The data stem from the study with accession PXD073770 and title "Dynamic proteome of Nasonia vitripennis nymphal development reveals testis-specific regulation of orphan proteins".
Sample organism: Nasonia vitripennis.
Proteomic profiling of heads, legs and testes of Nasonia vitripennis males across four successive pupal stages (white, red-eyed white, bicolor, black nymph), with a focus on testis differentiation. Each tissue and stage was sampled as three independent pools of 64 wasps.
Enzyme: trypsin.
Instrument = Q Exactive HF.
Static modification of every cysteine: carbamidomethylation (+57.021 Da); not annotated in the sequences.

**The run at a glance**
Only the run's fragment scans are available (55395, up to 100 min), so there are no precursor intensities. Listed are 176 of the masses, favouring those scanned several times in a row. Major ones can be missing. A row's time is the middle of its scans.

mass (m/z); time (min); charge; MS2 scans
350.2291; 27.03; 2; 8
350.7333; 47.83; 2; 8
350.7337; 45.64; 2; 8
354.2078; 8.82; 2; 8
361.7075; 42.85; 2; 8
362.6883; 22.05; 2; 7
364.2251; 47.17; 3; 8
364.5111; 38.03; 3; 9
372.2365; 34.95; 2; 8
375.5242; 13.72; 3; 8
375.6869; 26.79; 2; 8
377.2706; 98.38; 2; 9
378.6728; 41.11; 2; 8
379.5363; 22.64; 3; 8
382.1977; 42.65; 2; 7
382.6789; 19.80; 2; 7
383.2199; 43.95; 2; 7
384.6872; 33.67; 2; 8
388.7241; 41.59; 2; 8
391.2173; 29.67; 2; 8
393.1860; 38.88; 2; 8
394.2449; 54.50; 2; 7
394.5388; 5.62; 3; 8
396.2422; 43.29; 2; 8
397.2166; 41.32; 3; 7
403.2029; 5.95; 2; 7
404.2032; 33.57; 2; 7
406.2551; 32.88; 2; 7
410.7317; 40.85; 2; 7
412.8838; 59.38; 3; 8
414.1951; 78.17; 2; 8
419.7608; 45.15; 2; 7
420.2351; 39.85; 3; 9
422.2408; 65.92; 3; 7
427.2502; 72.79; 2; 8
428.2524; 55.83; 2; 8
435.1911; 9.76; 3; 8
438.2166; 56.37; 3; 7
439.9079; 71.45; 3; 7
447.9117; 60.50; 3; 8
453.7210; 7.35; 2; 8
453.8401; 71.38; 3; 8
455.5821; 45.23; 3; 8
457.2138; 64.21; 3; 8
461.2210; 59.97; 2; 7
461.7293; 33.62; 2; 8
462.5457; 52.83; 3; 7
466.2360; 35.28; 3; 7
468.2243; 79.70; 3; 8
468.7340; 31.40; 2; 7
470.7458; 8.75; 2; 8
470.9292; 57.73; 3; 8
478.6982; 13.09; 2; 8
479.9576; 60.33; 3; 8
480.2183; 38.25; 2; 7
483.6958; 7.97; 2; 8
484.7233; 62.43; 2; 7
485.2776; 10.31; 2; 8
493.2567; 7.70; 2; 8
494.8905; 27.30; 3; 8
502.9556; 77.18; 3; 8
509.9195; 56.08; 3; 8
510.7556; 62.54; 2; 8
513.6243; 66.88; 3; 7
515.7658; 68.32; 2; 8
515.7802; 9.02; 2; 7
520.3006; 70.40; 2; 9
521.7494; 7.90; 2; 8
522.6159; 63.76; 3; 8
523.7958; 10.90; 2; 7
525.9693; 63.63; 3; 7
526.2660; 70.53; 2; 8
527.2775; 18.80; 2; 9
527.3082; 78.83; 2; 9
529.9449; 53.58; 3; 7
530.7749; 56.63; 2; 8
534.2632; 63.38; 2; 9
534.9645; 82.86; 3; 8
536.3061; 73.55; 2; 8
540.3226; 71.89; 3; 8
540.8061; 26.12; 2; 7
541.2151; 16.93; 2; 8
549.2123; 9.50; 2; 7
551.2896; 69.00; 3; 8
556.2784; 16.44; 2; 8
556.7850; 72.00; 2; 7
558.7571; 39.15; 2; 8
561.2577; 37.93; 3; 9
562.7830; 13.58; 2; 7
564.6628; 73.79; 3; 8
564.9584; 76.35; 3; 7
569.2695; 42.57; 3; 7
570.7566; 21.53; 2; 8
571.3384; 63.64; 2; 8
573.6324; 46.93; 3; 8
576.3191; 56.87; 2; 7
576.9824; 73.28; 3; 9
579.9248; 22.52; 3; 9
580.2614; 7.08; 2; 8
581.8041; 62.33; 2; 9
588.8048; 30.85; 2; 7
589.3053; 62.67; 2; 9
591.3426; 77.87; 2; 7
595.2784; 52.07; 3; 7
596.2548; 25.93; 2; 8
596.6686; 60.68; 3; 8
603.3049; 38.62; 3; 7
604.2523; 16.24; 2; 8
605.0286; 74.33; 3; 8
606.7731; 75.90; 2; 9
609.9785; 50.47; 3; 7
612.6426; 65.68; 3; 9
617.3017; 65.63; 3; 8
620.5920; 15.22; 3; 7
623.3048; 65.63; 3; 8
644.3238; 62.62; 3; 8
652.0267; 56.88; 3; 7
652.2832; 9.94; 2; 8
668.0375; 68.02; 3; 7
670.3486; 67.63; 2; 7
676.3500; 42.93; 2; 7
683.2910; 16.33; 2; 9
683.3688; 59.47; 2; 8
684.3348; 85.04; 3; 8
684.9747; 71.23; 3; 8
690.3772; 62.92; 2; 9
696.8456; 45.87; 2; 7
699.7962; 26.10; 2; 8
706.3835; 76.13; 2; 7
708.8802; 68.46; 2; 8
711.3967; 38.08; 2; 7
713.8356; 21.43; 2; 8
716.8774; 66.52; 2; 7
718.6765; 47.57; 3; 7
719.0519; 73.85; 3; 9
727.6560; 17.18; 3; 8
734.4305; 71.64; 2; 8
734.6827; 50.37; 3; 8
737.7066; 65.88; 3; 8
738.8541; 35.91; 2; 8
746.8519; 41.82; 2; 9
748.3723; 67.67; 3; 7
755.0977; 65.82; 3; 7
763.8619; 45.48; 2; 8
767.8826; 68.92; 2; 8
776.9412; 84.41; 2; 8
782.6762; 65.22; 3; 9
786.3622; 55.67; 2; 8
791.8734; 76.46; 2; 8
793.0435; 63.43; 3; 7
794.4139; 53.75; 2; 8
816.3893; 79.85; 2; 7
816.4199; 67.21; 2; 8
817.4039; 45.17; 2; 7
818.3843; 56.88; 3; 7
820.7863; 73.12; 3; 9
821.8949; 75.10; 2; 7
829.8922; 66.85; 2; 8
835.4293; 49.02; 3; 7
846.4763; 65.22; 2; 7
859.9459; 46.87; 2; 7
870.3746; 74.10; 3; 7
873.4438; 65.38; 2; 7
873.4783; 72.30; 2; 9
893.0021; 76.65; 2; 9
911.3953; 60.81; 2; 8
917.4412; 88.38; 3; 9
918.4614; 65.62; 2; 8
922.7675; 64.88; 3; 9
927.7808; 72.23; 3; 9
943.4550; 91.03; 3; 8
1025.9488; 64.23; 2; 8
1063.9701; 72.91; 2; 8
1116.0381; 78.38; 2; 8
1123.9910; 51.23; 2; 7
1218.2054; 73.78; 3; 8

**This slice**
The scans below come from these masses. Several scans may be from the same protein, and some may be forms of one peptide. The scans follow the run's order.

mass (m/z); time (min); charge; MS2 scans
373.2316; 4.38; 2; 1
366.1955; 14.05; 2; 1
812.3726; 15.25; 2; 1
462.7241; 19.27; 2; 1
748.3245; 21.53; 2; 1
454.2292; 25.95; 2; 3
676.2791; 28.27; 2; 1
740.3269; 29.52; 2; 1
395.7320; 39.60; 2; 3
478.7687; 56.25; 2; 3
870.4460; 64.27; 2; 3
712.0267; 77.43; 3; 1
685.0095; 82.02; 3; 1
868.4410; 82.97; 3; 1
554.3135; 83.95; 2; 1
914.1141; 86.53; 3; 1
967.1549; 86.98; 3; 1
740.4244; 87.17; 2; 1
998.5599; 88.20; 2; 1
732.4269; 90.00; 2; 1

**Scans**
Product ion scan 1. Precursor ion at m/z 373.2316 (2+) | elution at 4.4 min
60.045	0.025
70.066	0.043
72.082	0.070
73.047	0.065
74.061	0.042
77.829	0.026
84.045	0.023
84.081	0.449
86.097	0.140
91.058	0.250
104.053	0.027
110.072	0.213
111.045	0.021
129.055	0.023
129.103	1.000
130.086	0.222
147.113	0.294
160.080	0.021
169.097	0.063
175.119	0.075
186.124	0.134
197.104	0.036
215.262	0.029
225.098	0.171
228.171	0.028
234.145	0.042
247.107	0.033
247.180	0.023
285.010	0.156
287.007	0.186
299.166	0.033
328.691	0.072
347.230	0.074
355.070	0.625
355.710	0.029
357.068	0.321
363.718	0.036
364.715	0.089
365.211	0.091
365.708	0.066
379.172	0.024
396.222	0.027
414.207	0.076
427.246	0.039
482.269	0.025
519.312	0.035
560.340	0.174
Leading candidate: no peptide assigned

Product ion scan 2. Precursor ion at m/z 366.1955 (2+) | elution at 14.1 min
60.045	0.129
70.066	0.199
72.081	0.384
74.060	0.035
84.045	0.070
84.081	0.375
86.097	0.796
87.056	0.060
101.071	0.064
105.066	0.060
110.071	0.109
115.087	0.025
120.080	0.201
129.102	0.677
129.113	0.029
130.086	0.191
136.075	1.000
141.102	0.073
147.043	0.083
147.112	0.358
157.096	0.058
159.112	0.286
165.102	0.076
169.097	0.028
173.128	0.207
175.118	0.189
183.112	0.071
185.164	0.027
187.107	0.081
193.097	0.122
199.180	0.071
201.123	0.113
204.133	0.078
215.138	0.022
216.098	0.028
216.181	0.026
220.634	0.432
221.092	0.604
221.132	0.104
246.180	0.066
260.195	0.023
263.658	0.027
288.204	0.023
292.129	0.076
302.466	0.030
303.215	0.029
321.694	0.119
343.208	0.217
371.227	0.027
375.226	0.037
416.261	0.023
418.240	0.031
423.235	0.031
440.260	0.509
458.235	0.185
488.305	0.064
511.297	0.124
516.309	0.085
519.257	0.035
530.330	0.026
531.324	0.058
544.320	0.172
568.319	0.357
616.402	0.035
Leading candidate: YGAPPAR
Match probability: 99%
Not ruled out: n/a
Protein: 26S proteasome non-ATPase regulatory subunit 2 (A0A7M7G7S1)
Fragment annotation:
ion	m/z
y1	175.118
y3	343.208
y4	440.260
y4²⁺	220.634
y5	511.297
y6	568.319
b2	221.092
b3	292.129
y4-NH3	423.235
a2	193.097
Imm-P	70.066
Imm-R	129.113
Imm-Y	136.075

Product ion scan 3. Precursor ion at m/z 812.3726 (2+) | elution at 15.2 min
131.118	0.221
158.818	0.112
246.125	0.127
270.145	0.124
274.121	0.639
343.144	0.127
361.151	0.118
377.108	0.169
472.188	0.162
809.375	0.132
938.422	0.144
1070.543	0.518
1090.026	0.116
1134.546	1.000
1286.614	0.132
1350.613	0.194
Leading candidate: ICSEPVEGDTNM[Oxidation]KK
Match probability: 90%
Not ruled out: n/a
Protein: 26S proteasome non-ATPase regulatory subunit 2 (A0A7M7G7S1)
Fragment annotation:
ion	m/z
y7	809.375
y8	938.422
y10	1134.546
y12	1350.613
b2	274.121
b3	361.151
y10-CH4SO	1070.543
y12-CH4SO	1286.614
b3-H2O	343.144
b4-H2O	472.188
a2	246.125
int. CSE	377.108

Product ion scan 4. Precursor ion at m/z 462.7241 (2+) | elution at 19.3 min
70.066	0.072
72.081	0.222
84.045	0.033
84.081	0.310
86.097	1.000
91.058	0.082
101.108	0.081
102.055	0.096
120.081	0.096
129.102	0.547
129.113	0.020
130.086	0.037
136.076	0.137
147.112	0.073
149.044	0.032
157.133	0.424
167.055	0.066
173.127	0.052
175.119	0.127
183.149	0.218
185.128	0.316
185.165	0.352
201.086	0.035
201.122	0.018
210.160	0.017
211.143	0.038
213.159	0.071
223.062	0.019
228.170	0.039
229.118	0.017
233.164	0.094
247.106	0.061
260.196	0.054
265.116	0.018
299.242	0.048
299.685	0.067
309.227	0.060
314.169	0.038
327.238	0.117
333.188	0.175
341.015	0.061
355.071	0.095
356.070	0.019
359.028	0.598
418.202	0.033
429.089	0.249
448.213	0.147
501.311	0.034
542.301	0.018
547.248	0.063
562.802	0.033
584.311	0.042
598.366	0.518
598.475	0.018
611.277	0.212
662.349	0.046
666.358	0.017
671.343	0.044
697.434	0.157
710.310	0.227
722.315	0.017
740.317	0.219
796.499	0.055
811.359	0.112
Leading candidate: LAEYDSAR
Match probability: 99%
Not ruled out: n/a
Protein: 26S proteasome non-ATPase regulatory subunit 2 (A0A7M7G7S1)
Fragment annotation:
ion	m/z
y1	175.119
y3	333.188
y4	448.213
y5	611.277
y6	740.317
y7	811.359
b2	185.128
b3	314.169
y6-H2O	722.315
a2	157.133
Imm-E-H2O	84.045
Imm-L/I	86.097
Imm-E	102.055
Imm-R	129.113
Imm-Y	136.076
Likely co-fragmented peptide: KVVPGAVVR/2 at m/z 462.80, with b2 228.170, b3 327.238, y5 501.311, y6 598.366, y7 697.434, y8 796.499

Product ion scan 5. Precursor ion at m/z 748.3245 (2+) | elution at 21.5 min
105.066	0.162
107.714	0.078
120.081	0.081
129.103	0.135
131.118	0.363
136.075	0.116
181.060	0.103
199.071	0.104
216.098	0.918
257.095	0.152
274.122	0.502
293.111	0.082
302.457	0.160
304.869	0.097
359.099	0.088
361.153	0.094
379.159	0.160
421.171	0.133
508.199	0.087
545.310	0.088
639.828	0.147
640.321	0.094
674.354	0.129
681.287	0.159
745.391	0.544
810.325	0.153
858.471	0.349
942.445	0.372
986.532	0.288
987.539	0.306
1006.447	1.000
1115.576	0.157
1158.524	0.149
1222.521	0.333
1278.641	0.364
Relative to scan 3, the neutral mass is about 128.10 Da lighter. The peaks in common include that scan's b2 and b3. Shifted by that mass: that scan's y7 to 681.287 (y6 here), y8 to 810.325 (y7 here), y10 to 1006.447 (y9 here), y12 to 1222.521 (y11 here).
Leading candidate: ICSEPVEGDTNM[Oxidation]K
Match probability: 90%
Not ruled out: n/a
Protein: 26S proteasome non-ATPase regulatory subunit 2 (A0A7M7G7S1)
Fragment annotation:
ion	m/z
y6	681.287
y7	810.325
y9	1006.447
y11	1222.521
b2	274.122
b3	361.153
y1-H2O	129.103
y9-CH4SO	942.445
y11-CH4SO	1158.524
Likely co-fragmented peptide: SQYEQLAEQNRK/2 at m/z 747.37, with b2 216.098, b3 379.159, b4 508.199, y4 545.310, y5 674.354, y6 745.391, y7 858.471, y8 986.532, y9 1115.576, y10 1278.641

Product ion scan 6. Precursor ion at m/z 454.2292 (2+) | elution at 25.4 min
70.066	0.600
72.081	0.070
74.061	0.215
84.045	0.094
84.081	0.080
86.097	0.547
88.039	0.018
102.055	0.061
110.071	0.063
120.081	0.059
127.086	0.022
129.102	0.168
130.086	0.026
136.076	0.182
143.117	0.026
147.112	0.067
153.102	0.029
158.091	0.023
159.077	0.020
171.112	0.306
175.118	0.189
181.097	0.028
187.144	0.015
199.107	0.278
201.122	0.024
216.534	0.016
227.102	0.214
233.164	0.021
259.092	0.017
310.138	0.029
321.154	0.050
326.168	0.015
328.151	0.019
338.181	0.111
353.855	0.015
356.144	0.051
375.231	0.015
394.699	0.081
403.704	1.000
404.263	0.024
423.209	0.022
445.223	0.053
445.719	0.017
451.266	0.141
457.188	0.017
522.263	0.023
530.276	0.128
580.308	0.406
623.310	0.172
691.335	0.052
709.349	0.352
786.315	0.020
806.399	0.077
Leading candidate: TPEEIYR
Match probability: 99%
Not ruled out: n/a
Protein: 26S proteasome non-ATPase regulatory subunit 2 (A0A7M7G7S1)
Fragment annotation:
ion	m/z
y1	175.118
y2	338.181
y3	451.266
y4	580.308
y5	709.349
y6	806.399
y6²⁺	403.704
b2	199.107
b3	328.151
b4	457.188
y1-NH3	158.091
y2-NH3	321.154
y5-H2O	691.335
y6-H2O²⁺	394.699
b2-H2O	181.097
b3-H2O	310.138
a1	74.061
a2	171.112
prec-H2O²⁺	445.223
prec-NH3²⁺	445.719
int. PE	227.102
int. EE	259.092
int. PEE	356.144
Imm-P	70.066
Imm-E-H2O	84.045
Imm-L/I	86.097
Imm-E	102.055
Imm-Y	136.076

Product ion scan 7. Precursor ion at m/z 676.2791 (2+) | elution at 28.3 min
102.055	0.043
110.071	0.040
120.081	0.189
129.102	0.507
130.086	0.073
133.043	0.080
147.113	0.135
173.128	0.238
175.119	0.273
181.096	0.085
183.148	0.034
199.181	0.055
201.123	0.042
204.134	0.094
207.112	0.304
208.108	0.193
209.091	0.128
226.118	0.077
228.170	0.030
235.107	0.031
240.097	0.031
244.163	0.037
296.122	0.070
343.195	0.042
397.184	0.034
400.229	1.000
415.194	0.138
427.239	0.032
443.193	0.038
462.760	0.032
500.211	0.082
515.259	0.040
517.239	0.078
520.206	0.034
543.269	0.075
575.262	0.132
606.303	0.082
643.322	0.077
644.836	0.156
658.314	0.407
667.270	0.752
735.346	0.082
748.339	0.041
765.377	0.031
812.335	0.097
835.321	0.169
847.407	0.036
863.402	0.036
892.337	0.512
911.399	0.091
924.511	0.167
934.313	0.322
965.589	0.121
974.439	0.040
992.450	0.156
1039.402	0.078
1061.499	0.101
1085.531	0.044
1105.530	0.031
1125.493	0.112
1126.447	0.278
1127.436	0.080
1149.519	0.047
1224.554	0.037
Leading candidate: QPSFGCCDPQR
Match probability: 99%
Not ruled out: n/a
Protein: 26S proteasome non-ATPase regulatory subunit 2 (A0A7M7G7S1)
Fragment annotation:
ion	m/z
y1	175.119
y3	400.229
y4	515.259
y6	835.321
y7	892.337
y8	1039.402
y8²⁺	520.206
y9	1126.447
b2	226.118
b5	517.239
b2-H2O	208.108
b2-NH3	209.091
b3-NH3	296.122
b4-NH3	443.193
b5-NH3	500.211
b8-H2O	934.313
prec-H2O²⁺	667.270
int. SF-CO	207.112
int. SF	235.107
Imm-F	120.081
Imm-C(cam)	133.043
Likely co-fragmented peptide: KKPVEAEAAIEQEDTSVGK/3 at m/z 677.02, with y1 147.113, y2 204.134, y7 735.346, y8 863.402, b9 924.511, y9 992.450, y10 1105.530

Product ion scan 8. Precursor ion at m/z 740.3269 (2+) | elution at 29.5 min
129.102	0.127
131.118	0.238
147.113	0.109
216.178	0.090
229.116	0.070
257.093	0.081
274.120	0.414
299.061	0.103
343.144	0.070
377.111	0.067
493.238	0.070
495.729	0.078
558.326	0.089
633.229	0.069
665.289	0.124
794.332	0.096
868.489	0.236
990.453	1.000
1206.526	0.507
Compared with scan 5, this peptide measures about 16.00 Da lighter. Recurring here: scan 5's b2. Shifted by that mass: scan 5's y6 to 665.289, y7 to 794.332, y9 to 990.453, y11 to 1206.526.
Leading candidate: ICSEPVEGDTNMK
Match probability: 99%
Not ruled out: n/a
Protein: 26S proteasome non-ATPase regulatory subunit 2 (A0A7M7G7S1)
Fragment annotation:
ion	m/z
y1	147.113
y4	493.238
y6	665.289
y7	794.332
y9	990.453
y9²⁺	495.729
y11	1206.526
b2	274.120
y1-H2O	129.102
b3-H2O	343.144
int. VE	229.116
int. CSE	377.111

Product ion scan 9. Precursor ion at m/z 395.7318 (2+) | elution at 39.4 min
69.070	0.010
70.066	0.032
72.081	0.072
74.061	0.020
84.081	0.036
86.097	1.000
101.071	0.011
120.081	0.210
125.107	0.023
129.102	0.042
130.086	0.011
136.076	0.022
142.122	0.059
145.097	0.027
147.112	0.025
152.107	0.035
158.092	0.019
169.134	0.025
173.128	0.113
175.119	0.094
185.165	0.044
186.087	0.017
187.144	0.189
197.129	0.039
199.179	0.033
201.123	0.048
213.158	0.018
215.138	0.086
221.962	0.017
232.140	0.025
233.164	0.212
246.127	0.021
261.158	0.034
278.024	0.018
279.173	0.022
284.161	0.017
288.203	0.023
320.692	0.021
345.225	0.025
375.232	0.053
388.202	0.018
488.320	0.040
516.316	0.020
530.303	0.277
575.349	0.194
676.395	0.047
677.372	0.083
Leading candidate: IFGQIGR
Match probability: 95%
Not ruled out: n/a
Protein: 26S proteasome non-ATPase regulatory subunit 2 (A0A7M7G7S1)
Fragment annotation:
ion	m/z
y1	175.119
y2	232.140
y3	345.225
y5	530.303
y6	677.372
b2	261.158
y1-NH3	158.092
a2	233.164
int. GQ	186.087
Imm-L/I	86.097
Imm-Q	101.071
Imm-F	120.081
Likely co-fragmented peptide: LTSLSLR/2 at m/z 395.24, with b2 215.138, y2 288.203, y3 375.232, y4 488.320, y5 575.349, y6 676.395

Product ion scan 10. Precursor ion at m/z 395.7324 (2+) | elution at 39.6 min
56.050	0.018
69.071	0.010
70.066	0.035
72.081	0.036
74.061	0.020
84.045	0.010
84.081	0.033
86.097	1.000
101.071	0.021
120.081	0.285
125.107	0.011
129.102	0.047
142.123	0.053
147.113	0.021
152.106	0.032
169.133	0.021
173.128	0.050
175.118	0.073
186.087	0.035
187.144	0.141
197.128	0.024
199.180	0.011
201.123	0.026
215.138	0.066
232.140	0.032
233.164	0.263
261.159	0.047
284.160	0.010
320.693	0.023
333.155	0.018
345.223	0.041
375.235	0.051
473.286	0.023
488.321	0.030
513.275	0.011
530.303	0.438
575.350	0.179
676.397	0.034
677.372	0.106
Same precursor as scan 9 and at about the same time. Recurring here: that scan's b2, y1, y2, y3, y5 and y6.
Leading candidate: IFGQIGR
Match probability: 99%
Not ruled out: n/a
Protein: 26S proteasome non-ATPase regulatory subunit 2 (A0A7M7G7S1)
Fragment annotation:
ion	m/z
y1	175.118
y2	232.140
y3	345.223
y4	473.286
y5	530.303
y6	677.372
b2	261.159
y5-NH3	513.275
a2	233.164
int. GQ	186.087
int. FGQ	333.155
Imm-Q-NH3	84.045
Imm-L/I	86.097
Imm-Q	101.071
Imm-F	120.081
Likely co-fragmented peptide: LTSLSLR/2 at m/z 395.24, with b2 215.138, y3 375.235, y4 488.321, y5 575.350, y6 676.397

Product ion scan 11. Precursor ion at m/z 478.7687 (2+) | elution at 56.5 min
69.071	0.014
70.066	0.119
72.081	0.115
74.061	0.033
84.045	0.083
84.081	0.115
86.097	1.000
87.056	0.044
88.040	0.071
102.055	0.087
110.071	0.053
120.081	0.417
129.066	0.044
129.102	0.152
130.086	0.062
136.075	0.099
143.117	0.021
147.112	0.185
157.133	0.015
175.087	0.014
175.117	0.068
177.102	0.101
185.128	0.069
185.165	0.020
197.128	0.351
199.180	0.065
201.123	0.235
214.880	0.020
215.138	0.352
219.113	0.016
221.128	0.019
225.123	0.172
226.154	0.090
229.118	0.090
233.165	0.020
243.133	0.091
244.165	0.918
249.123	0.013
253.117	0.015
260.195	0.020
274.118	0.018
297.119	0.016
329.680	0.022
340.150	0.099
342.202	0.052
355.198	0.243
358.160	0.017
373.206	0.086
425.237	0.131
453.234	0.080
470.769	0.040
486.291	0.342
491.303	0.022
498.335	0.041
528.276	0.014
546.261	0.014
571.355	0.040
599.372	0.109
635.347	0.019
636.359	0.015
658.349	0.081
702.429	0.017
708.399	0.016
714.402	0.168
Leading candidate: ELDILEPK
Match probability: 99%
Not ruled out: n/a
Protein: 26S proteasome non-ATPase regulatory subunit 2 (A0A7M7G7S1)
Fragment annotation:
ion	m/z
y1	147.112
y2	244.165
y3	373.206
y4	486.291
y5	599.372
y6	714.402
b2	243.133
b3	358.160
y1-H2O	129.102
y1-NH3	130.086
y2-H2O	226.154
y3-H2O	355.198
b2-H2O	225.123
b3-H2O	340.150
b4-H2O	453.234
a1	102.055
a2	215.138
int. LD-CO	201.123
int. LD	229.118
int. LDI	342.202
Imm-P	70.066
Imm-E-H2O	84.045
Imm-K-NH3	84.081
Imm-L/I	86.097
Imm-D	88.040

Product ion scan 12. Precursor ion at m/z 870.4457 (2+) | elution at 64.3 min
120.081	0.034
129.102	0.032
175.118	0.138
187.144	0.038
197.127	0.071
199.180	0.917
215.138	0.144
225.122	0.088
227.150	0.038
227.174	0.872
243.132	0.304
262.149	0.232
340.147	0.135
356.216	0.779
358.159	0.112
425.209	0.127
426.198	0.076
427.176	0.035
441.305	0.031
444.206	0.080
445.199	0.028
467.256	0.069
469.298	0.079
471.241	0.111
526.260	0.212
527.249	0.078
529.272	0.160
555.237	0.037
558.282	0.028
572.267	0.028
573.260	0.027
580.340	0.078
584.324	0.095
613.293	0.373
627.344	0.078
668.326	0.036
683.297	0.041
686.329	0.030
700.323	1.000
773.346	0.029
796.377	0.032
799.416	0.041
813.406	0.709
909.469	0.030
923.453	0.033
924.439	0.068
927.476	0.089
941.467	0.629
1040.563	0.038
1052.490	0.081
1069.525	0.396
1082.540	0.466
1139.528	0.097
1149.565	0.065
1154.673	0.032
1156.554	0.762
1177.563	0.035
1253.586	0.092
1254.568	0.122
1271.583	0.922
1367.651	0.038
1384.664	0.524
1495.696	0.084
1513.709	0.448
Leading candidate: LLELDSQQLSSTYSR
Match probability: 99%
Not ruled out: n/a
Protein: 26S proteasome non-ATPase regulatory subunit 2 (A0A7M7G7S1)
Fragment annotation:
ion	m/z
y1	175.118
y2	262.149
y3	425.209
y4	526.260
y5	613.293
y6	700.323
y7	813.406
y8	941.467
y8²⁺	471.241
y9	1069.525
y10	1156.554
y11	1271.583
y12	1384.664
y13	1513.709
b2	227.174
b3	356.216
b4	469.298
b5	584.324
b7	799.416
b8	927.476
b9	1040.563
y6-NH3	683.297
y7-NH3	796.377
y8-H2O	923.453
y8-NH3	924.439
y9-NH3	1052.490
y10-NH3	1139.528
y11-NH3	1254.568
y12-NH3	1367.651
y13-H2O	1495.696
b8-H2O	909.469
a2	199.180
a4	441.305
int. LE-CO	215.138
int. LE-H2O	225.122
int. LE	243.132
int. ELD-H2O	340.147
int. ELD	358.159
int. LDSQ	444.206

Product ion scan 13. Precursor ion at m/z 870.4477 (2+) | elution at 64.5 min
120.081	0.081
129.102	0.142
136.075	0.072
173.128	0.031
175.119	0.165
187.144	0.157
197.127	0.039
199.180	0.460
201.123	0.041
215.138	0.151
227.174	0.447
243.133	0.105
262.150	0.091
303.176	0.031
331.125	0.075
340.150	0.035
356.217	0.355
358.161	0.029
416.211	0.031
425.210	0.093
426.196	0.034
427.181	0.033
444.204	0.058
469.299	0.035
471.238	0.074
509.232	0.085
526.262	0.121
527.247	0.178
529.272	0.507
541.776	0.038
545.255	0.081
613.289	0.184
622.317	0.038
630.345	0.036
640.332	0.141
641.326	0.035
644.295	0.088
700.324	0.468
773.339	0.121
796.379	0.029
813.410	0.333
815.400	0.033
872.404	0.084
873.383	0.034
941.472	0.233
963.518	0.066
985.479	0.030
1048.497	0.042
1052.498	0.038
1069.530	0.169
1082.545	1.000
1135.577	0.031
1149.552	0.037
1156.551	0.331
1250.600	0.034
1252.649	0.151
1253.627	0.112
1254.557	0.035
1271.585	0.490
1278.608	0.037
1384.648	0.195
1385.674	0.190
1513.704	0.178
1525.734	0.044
The same precursor as scan 12 and at about the same time. Recurring here: that scan's y7, y8, y8²⁺, y9, y10, y11, y12 and y13.
Leading candidate: LLELDSQQLSSTYSR
Match probability: 99%
Not ruled out: n/a
Protein: 26S proteasome non-ATPase regulatory subunit 2 (A0A7M7G7S1)
Fragment annotation:
ion	m/z
y1	175.119
y2	262.150
y3	425.210
y4	526.262
y5	613.289
y6	700.324
y7	813.410
y8	941.472
y8²⁺	471.238
y9	1069.530
y10	1156.551
y11	1271.585
y12	1384.648
y13	1513.704
b2	227.174
b3	356.217
b4	469.299
y4-NH3	509.232
y7-NH3	796.379
y9-NH3	1052.498
y11-NH3	1254.557
a2	199.180
int. LS-CO	173.128
int. LS	201.123
int. LE-CO	215.138
int. LE	243.133
int. DSQ	331.125
int. ELD-H2O	340.150
int. ELD	358.161
int. QLSS	416.211
Imm-Y	136.075

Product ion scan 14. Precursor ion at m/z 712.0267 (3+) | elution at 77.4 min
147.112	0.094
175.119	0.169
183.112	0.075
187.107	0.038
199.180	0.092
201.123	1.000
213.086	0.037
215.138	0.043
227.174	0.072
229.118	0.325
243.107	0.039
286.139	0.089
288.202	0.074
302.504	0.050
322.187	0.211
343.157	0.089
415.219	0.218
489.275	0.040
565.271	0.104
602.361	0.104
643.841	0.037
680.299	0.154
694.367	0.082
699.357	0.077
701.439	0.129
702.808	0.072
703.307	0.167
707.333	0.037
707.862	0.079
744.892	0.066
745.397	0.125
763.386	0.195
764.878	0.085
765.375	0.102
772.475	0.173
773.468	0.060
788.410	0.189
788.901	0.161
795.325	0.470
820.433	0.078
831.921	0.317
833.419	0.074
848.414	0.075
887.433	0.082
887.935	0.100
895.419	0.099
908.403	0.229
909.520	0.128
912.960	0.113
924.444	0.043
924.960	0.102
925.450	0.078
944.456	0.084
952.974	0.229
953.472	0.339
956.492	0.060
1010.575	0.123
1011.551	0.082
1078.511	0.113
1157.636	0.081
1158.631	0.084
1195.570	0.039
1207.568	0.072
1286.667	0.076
Leading candidate: no peptide assigned
Some peaks fit a peptide that may have been co-isolated: DLGGQSSTTEFTHAVINSLR/3 at m/z 711.69, with y1 175.119, b2 229.118, b3 286.139, y2 288.202, y4 489.275, y5 602.361, y9 1010.575, y10 1157.636

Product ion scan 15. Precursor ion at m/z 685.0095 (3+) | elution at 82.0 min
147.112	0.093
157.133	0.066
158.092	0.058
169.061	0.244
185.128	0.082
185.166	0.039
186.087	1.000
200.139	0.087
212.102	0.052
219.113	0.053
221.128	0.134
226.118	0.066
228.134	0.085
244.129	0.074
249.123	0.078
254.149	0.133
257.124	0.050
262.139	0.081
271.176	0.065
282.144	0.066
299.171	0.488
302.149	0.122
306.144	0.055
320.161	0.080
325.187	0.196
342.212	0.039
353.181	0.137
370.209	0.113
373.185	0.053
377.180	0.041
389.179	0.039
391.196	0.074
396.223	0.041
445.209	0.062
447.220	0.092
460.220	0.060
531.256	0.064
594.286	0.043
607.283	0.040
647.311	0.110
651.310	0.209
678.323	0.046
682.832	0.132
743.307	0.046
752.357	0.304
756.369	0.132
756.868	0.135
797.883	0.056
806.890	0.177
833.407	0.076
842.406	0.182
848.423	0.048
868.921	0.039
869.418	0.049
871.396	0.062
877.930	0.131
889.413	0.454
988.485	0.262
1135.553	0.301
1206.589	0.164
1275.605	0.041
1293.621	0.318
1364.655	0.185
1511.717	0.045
Leading candidate: ANLAATFASAFVHTGFGQDK
Match probability: 99%
Not ruled out: n/a
Protein: 26S proteasome non-ATPase regulatory subunit 2 (A0A7M7G7S1)
Fragment annotation:
ion	m/z
y1	147.112
y2	262.139
y4	447.220
y5	594.286
y6	651.310
y7	752.357
y8	889.413
y8²⁺	445.209
y9	988.485
y10	1135.553
y11	1206.589
y12	1293.621
y12²⁺	647.311
y13	1364.655
y13²⁺	682.832
y14	1511.717
y14²⁺	756.369
y15²⁺	806.890
y16²⁺	842.406
y17²⁺	877.930
b2	186.087
b3	299.171
b4	370.209
y2-H2O	244.129
y8-H2O	871.396
y12-H2O	1275.605
y15-H2O²⁺	797.883
y16-H2O²⁺	833.407
y17-H2O²⁺	868.921
y17-NH3²⁺	869.418
b2-NH3	169.061
b3-NH3	282.144
b4-NH3	353.181
a2	158.092
a3	271.176
a4	342.212
int. LA-CO	157.133
int. LA	185.128
int. NL-CO	200.139
int. FA	219.113
int. TF-CO	221.128
int. NL	228.134
int. TF	249.123
int. ATF-H2O	302.149
int. FAS	306.144
int. ATF	320.161
int. FASA	377.180
int. AATF	391.196
y14²⁺ 13C	756.868

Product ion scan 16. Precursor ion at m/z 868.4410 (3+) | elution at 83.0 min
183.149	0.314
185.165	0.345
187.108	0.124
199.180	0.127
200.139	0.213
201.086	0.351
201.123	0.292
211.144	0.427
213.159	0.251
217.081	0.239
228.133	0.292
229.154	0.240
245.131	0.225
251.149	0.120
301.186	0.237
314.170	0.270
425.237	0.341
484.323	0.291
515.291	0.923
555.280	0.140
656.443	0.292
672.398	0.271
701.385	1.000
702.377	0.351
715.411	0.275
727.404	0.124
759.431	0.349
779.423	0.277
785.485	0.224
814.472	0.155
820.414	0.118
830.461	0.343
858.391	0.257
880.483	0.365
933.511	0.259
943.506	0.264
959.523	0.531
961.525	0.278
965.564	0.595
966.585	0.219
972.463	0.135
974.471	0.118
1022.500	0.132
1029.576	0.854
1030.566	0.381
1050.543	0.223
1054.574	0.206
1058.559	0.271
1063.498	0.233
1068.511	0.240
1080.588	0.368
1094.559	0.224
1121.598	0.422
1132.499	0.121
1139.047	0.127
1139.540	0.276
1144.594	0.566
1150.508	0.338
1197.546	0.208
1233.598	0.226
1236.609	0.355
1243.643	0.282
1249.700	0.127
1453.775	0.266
Leading candidate: AELVSNDEYEPLVDPM[Oxidation]EGVVILR
Match probability: 90%
Not ruled out: n/a
Protein: 26S proteasome non-ATPase regulatory subunit 2 (A0A7M7G7S1)
Fragment annotation:
ion	m/z
y6	656.443
y7	785.485
y9	1029.576
y9²⁺	515.291
y10	1144.594
y13²⁺	727.404
b2	201.086
b3	314.170
int. PLVD	425.237

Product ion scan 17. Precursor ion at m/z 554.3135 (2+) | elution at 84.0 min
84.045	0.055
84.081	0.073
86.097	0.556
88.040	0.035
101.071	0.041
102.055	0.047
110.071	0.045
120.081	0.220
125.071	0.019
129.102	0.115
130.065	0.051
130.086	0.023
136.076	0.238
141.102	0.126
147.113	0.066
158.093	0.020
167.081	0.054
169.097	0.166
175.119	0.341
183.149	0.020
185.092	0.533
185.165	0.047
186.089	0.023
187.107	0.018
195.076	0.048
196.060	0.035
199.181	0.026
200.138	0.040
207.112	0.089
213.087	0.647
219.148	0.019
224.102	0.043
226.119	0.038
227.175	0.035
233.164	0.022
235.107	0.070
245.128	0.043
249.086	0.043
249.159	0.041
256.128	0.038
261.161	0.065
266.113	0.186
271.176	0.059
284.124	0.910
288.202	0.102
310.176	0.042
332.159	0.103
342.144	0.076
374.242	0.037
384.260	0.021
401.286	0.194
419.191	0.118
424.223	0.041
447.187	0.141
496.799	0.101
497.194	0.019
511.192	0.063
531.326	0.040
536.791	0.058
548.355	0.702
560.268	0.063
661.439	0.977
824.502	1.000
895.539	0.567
Leading candidate: DPAYLFLIR
Match probability: 99%
Not ruled out: n/a
Protein: 26S proteasome non-ATPase regulatory subunit 2 (A0A7M7G7S1)
Fragment annotation:
ion	m/z
y1	175.119
y2	288.202
y3	401.286
y4	548.355
y5	661.439
y6	824.502
y7	895.539
y8²⁺	496.799
b2	213.087
b3	284.124
b4	447.187
b5	560.268
y1-NH3	158.093
y2-NH3	271.176
y3-NH3	384.260
y4-NH3	531.326
b2-H2O	195.076
b3-H2O	266.113
a1	88.040
a2	185.092
a3	256.128
a4	419.191
int. PA-CO	141.102
int. PA	169.097
int. LI-CO	199.181
int. AY-CO	207.112
int. LI	227.175
int. LF-CO	233.164
int. AY	235.107
int. LF	261.161
int. PAY	332.159
int. LFL	374.242
int. YLF	424.223
Imm-L/I	86.097
Imm-F	120.081
Imm-Y	136.076

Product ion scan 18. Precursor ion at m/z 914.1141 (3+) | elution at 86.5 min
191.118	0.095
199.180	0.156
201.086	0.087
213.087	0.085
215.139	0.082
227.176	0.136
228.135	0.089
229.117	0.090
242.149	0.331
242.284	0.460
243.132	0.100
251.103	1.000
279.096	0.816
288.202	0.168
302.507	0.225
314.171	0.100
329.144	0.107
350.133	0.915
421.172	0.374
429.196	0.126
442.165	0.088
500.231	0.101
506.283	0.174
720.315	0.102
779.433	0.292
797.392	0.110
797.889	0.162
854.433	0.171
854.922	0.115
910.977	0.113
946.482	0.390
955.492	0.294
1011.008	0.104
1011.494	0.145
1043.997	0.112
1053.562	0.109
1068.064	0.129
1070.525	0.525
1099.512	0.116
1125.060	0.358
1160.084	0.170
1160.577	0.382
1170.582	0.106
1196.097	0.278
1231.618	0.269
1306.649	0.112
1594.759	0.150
Leading candidate: DYAAADLEAILSNSHVN[Deamidated]GYFQTLAR
Match probability: 98%
Not ruled out: n/a
Protein: 26S proteasome non-ATPase regulatory subunit 2 (A0A7M7G7S1)
Fragment annotation:
ion	m/z
y8	955.492
y9	1070.525
y11	1306.649
y14	1594.759
y14²⁺	797.889
y15²⁺	854.433
y16²⁺	910.977
y17²⁺	946.482
y18²⁺	1011.008
y20²⁺	1125.060
y21²⁺	1160.577
y22²⁺	1196.097
y23²⁺	1231.618
b2	279.096
b3	350.133
b4	421.172
b7	720.315
a2	251.103
int. IL-CO	199.180
int. EA	201.086
int. TL	215.139
int. IL	227.176
int. DL	229.117
int. LE	243.132
int. LEA	314.171
int. AAAD	329.144
int. ADLE	429.196

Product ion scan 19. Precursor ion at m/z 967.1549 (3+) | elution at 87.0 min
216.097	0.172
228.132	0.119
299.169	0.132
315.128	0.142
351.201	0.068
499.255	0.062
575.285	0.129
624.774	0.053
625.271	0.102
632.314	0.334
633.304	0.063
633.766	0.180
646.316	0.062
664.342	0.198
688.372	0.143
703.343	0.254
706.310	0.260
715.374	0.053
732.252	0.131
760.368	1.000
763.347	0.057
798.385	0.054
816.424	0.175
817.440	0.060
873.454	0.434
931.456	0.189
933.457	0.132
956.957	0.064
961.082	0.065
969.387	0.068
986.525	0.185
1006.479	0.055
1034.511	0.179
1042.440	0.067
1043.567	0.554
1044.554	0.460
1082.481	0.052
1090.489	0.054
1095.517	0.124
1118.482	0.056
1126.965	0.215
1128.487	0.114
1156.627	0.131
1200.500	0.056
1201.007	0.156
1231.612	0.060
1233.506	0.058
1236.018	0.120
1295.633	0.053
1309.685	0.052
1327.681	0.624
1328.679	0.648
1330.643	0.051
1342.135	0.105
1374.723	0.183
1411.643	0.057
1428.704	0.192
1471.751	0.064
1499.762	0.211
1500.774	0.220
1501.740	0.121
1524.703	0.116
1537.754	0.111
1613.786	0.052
Leading candidate: YSHDNDPNVALNAIFALGLIGAGTNNAR picked at isotope +1
Match probability: 90%
Not ruled out: n/a
Protein: 26S proteasome non-ATPase regulatory subunit 2 (A0A7M7G7S1)
Fragment annotation:
ion	m/z
y5	575.285
y6	632.314
y7	703.343
y8	760.368
y9	873.454
y10	986.525
y11	1043.567
y12	1156.627
y14	1374.723
b6	732.252
b9	1042.440
b13	1411.643
b13²⁺	706.310
b14	1524.703
b18²⁺	956.957
int. ALN	299.169

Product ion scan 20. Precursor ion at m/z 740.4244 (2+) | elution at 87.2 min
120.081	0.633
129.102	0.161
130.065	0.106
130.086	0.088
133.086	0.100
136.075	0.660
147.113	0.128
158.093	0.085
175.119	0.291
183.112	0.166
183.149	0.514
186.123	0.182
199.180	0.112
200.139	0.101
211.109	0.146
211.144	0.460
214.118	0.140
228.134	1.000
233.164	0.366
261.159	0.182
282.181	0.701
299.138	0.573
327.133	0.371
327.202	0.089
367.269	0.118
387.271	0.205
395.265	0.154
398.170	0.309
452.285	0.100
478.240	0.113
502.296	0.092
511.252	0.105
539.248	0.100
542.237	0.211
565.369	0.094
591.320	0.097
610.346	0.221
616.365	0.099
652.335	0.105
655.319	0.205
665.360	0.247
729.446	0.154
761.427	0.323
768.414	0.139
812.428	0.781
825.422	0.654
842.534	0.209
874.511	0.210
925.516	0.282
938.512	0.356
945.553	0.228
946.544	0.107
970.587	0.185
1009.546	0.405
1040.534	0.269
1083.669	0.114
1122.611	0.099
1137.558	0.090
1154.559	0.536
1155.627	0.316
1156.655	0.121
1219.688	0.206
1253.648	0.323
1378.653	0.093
Leading candidate: FLPLALGLIYM[Oxidation]GR
Match probability: 99%
Not ruled out: n/a
Protein: 26S proteasome non-ATPase regulatory subunit 2 (A0A7M7G7S1)
Fragment annotation:
ion	m/z
y1	175.119
y4	542.237
y5	655.319
y6	768.414
y7	825.422
y8	938.512
y9	1009.546
y11	1219.688
y11²⁺	610.346
b2	261.159
y1-NH3	158.093
y4-CH4SO	478.240
y5-CH4SO	591.320
y7-CH4SO	761.427
y8-CH4SO	874.511
y9-CH4SO	945.553
b10-H2O	1083.669
a2	233.164
int. PLA	282.181
int. LPLA	395.265
int. PLALG	452.285
int. PLALGL	565.369
Imm-F	120.081
Imm-Y	136.075
Likely co-fragmented peptide: INVNDIFYDLVR/2 at m/z 740.89, with b2 228.134, b3 327.202, y3 387.271, y4 502.296, y5 665.360, y6 812.428, y7 925.516, y8 1040.534, y10 1253.648

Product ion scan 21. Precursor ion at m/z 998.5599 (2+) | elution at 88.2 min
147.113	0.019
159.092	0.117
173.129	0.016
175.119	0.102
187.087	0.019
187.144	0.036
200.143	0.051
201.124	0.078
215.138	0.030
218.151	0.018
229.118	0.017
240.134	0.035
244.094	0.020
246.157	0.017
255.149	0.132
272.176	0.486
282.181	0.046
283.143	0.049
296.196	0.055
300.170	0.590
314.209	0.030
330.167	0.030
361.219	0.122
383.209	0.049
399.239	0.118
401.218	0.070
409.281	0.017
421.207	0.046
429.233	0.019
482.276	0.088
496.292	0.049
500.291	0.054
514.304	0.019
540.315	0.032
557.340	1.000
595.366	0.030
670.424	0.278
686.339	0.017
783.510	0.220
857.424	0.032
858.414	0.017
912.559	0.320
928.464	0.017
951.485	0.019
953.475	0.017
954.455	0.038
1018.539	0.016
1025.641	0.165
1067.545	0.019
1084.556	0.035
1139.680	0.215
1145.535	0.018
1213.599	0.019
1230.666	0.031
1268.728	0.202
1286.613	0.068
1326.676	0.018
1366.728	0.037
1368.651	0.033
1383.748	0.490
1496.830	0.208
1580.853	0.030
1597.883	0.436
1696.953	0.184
Leading candidate: WLVTLDENLELLPVSVR
Match probability: 99%
Not ruled out: n/a
Protein: 26S proteasome non-ATPase regulatory subunit 2 (A0A7M7G7S1)
Fragment annotation:
ion	m/z
y1	175.119
y3	361.219
y5	557.340
y6	670.424
y7	783.510
y8	912.559
y9	1025.641
y10	1139.680
y11	1268.728
y12	1383.748
y13	1496.830
y14	1597.883
y15	1696.953
b2	300.170
b3	399.239
b4	500.291
b9	1084.556
b10	1213.599
y5-NH3	540.315
y12-NH3	1366.728
y14-NH3	1580.853
b4-H2O	482.276
b5-H2O	595.366
b8-H2O	953.475
b8-NH3	954.455
b9-NH3	1067.545
a2	272.176
int. VT-CO	173.129
int. TL-CO	187.144
int. VT	201.124
int. TL	215.138
int. LD	229.118
int. EN	244.094
int. LVT-H2O	296.196
int. LVT	314.209
int. TLD	330.167
int. VTLD	429.233
Imm-W	159.092

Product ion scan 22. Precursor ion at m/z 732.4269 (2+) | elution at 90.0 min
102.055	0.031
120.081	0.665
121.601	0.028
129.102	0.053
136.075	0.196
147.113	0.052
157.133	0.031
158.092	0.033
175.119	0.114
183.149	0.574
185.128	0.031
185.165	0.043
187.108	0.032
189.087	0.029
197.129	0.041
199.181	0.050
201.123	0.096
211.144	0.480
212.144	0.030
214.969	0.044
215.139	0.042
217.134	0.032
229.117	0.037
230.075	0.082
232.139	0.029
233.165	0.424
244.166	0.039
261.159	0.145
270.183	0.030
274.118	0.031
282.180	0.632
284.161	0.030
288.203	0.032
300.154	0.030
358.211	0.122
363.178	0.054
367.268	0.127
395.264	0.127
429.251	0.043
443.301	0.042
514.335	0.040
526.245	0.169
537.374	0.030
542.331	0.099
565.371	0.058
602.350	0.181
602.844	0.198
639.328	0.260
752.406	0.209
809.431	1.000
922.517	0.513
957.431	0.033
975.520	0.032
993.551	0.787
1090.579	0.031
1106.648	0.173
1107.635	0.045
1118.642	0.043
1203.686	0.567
Compared with scan 20, this peptide measures about 15.99 Da lighter. Recurring here: scan 20's b2 and y1. Moved by the same mass: that scan's y4 to 526.245, y5 to 639.328, y6 to 752.406, y7 to 809.431, y8 to 922.517.
Leading candidate: FLPLALGLIYMGR
Match probability: 99%
Not ruled out: n/a
Protein: 26S proteasome non-ATPase regulatory subunit 2 (A0A7M7G7S1)
Fragment annotation:
ion	m/z
y1	175.119
y2	232.139
y3	363.178
y4	526.245
y5	639.328
y6	752.406
y7	809.431
y8	922.517
y9	993.551
y10	1106.648
y11	1203.686
y11²⁺	602.350
b2	261.159
b3	358.211
b5	542.331
y1-NH3	158.092
a2	233.165
a5	514.335
int. LA-CO	157.133
int. LP-CO	183.149
int. LA	185.128
int. LP	211.144
int. PLA	282.180
int. LPLA	395.264
int. PLALGL	565.371
Imm-F	120.081
Imm-Y	136.075

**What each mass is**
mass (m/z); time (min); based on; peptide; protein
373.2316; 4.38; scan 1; unlabelled; -
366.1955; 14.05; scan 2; YGAPPAR; 26S proteasome non-ATPase regulatory subunit 2 (A0A7M7G7S1)
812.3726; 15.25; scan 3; ICSEPVEGDTNM[Oxidation]KK; 26S proteasome non-ATPase regulatory subunit 2 (A0A7M7G7S1)
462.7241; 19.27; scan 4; LAEYDSAR; 26S proteasome non-ATPase regulatory subunit 2 (A0A7M7G7S1)
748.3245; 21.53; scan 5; ICSEPVEGDTNM[Oxidation]K; 26S proteasome non-ATPase regulatory subunit 2 (A0A7M7G7S1)
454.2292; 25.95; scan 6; TPEEIYR; 26S proteasome non-ATPase regulatory subunit 2 (A0A7M7G7S1)
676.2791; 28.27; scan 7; QPSFGCCDPQR; 26S proteasome non-ATPase regulatory subunit 2 (A0A7M7G7S1)
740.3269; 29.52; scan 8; ICSEPVEGDTNMK; 26S proteasome non-ATPase regulatory subunit 2 (A0A7M7G7S1)
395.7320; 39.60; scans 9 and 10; IFGQIGR; 26S proteasome non-ATPase regulatory subunit 2 (A0A7M7G7S1)
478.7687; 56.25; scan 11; ELDILEPK; 26S proteasome non-ATPase regulatory subunit 2 (A0A7M7G7S1)
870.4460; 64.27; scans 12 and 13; LLELDSQQLSSTYSR; 26S proteasome non-ATPase regulatory subunit 2 (A0A7M7G7S1)
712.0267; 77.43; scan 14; unlabelled; -
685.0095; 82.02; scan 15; ANLAATFASAFVHTGFGQDK; 26S proteasome non-ATPase regulatory subunit 2 (A0A7M7G7S1)
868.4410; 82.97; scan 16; AELVSNDEYEPLVDPM[Oxidation]EGVVILR; 26S proteasome non-ATPase regulatory subunit 2 (A0A7M7G7S1)
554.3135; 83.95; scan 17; DPAYLFLIR; 26S proteasome non-ATPase regulatory subunit 2 (A0A7M7G7S1)
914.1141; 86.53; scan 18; DYAAADLEAILSNSHVN[Deamidated]GYFQTLAR; 26S proteasome non-ATPase regulatory subunit 2 (A0A7M7G7S1)
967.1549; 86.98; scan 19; YSHDNDPNVALNAIFALGLIGAGTNNAR picked at isotope +1; 26S proteasome non-ATPase regulatory subunit 2 (A0A7M7G7S1)
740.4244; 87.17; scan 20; FLPLALGLIYM[Oxidation]GR; 26S proteasome non-ATPase regulatory subunit 2 (A0A7M7G7S1)
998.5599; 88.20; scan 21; WLVTLDENLELLPVSVR; 26S proteasome non-ATPase regulatory subunit 2 (A0A7M7G7S1)
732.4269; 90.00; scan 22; FLPLALGLIYMGR; 26S proteasome non-ATPase regulatory subunit 2 (A0A7M7G7S1)

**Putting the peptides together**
- Scans 2, 3, 4, 5, 6, 7, 8, 9, 10, 11, 12, 13, 15, 16, 17, 18, 19, 20, 21 and 22: 16 peptides of 26S proteasome non-ATPase regulatory subunit 2 (A0A7M7G7S1). These scans cover residues 283-322, 332-359, 512-539, 585-598, 606-616, 664-677, 703-730, 745-753, 819-835 and 870-892 of its 896 residues.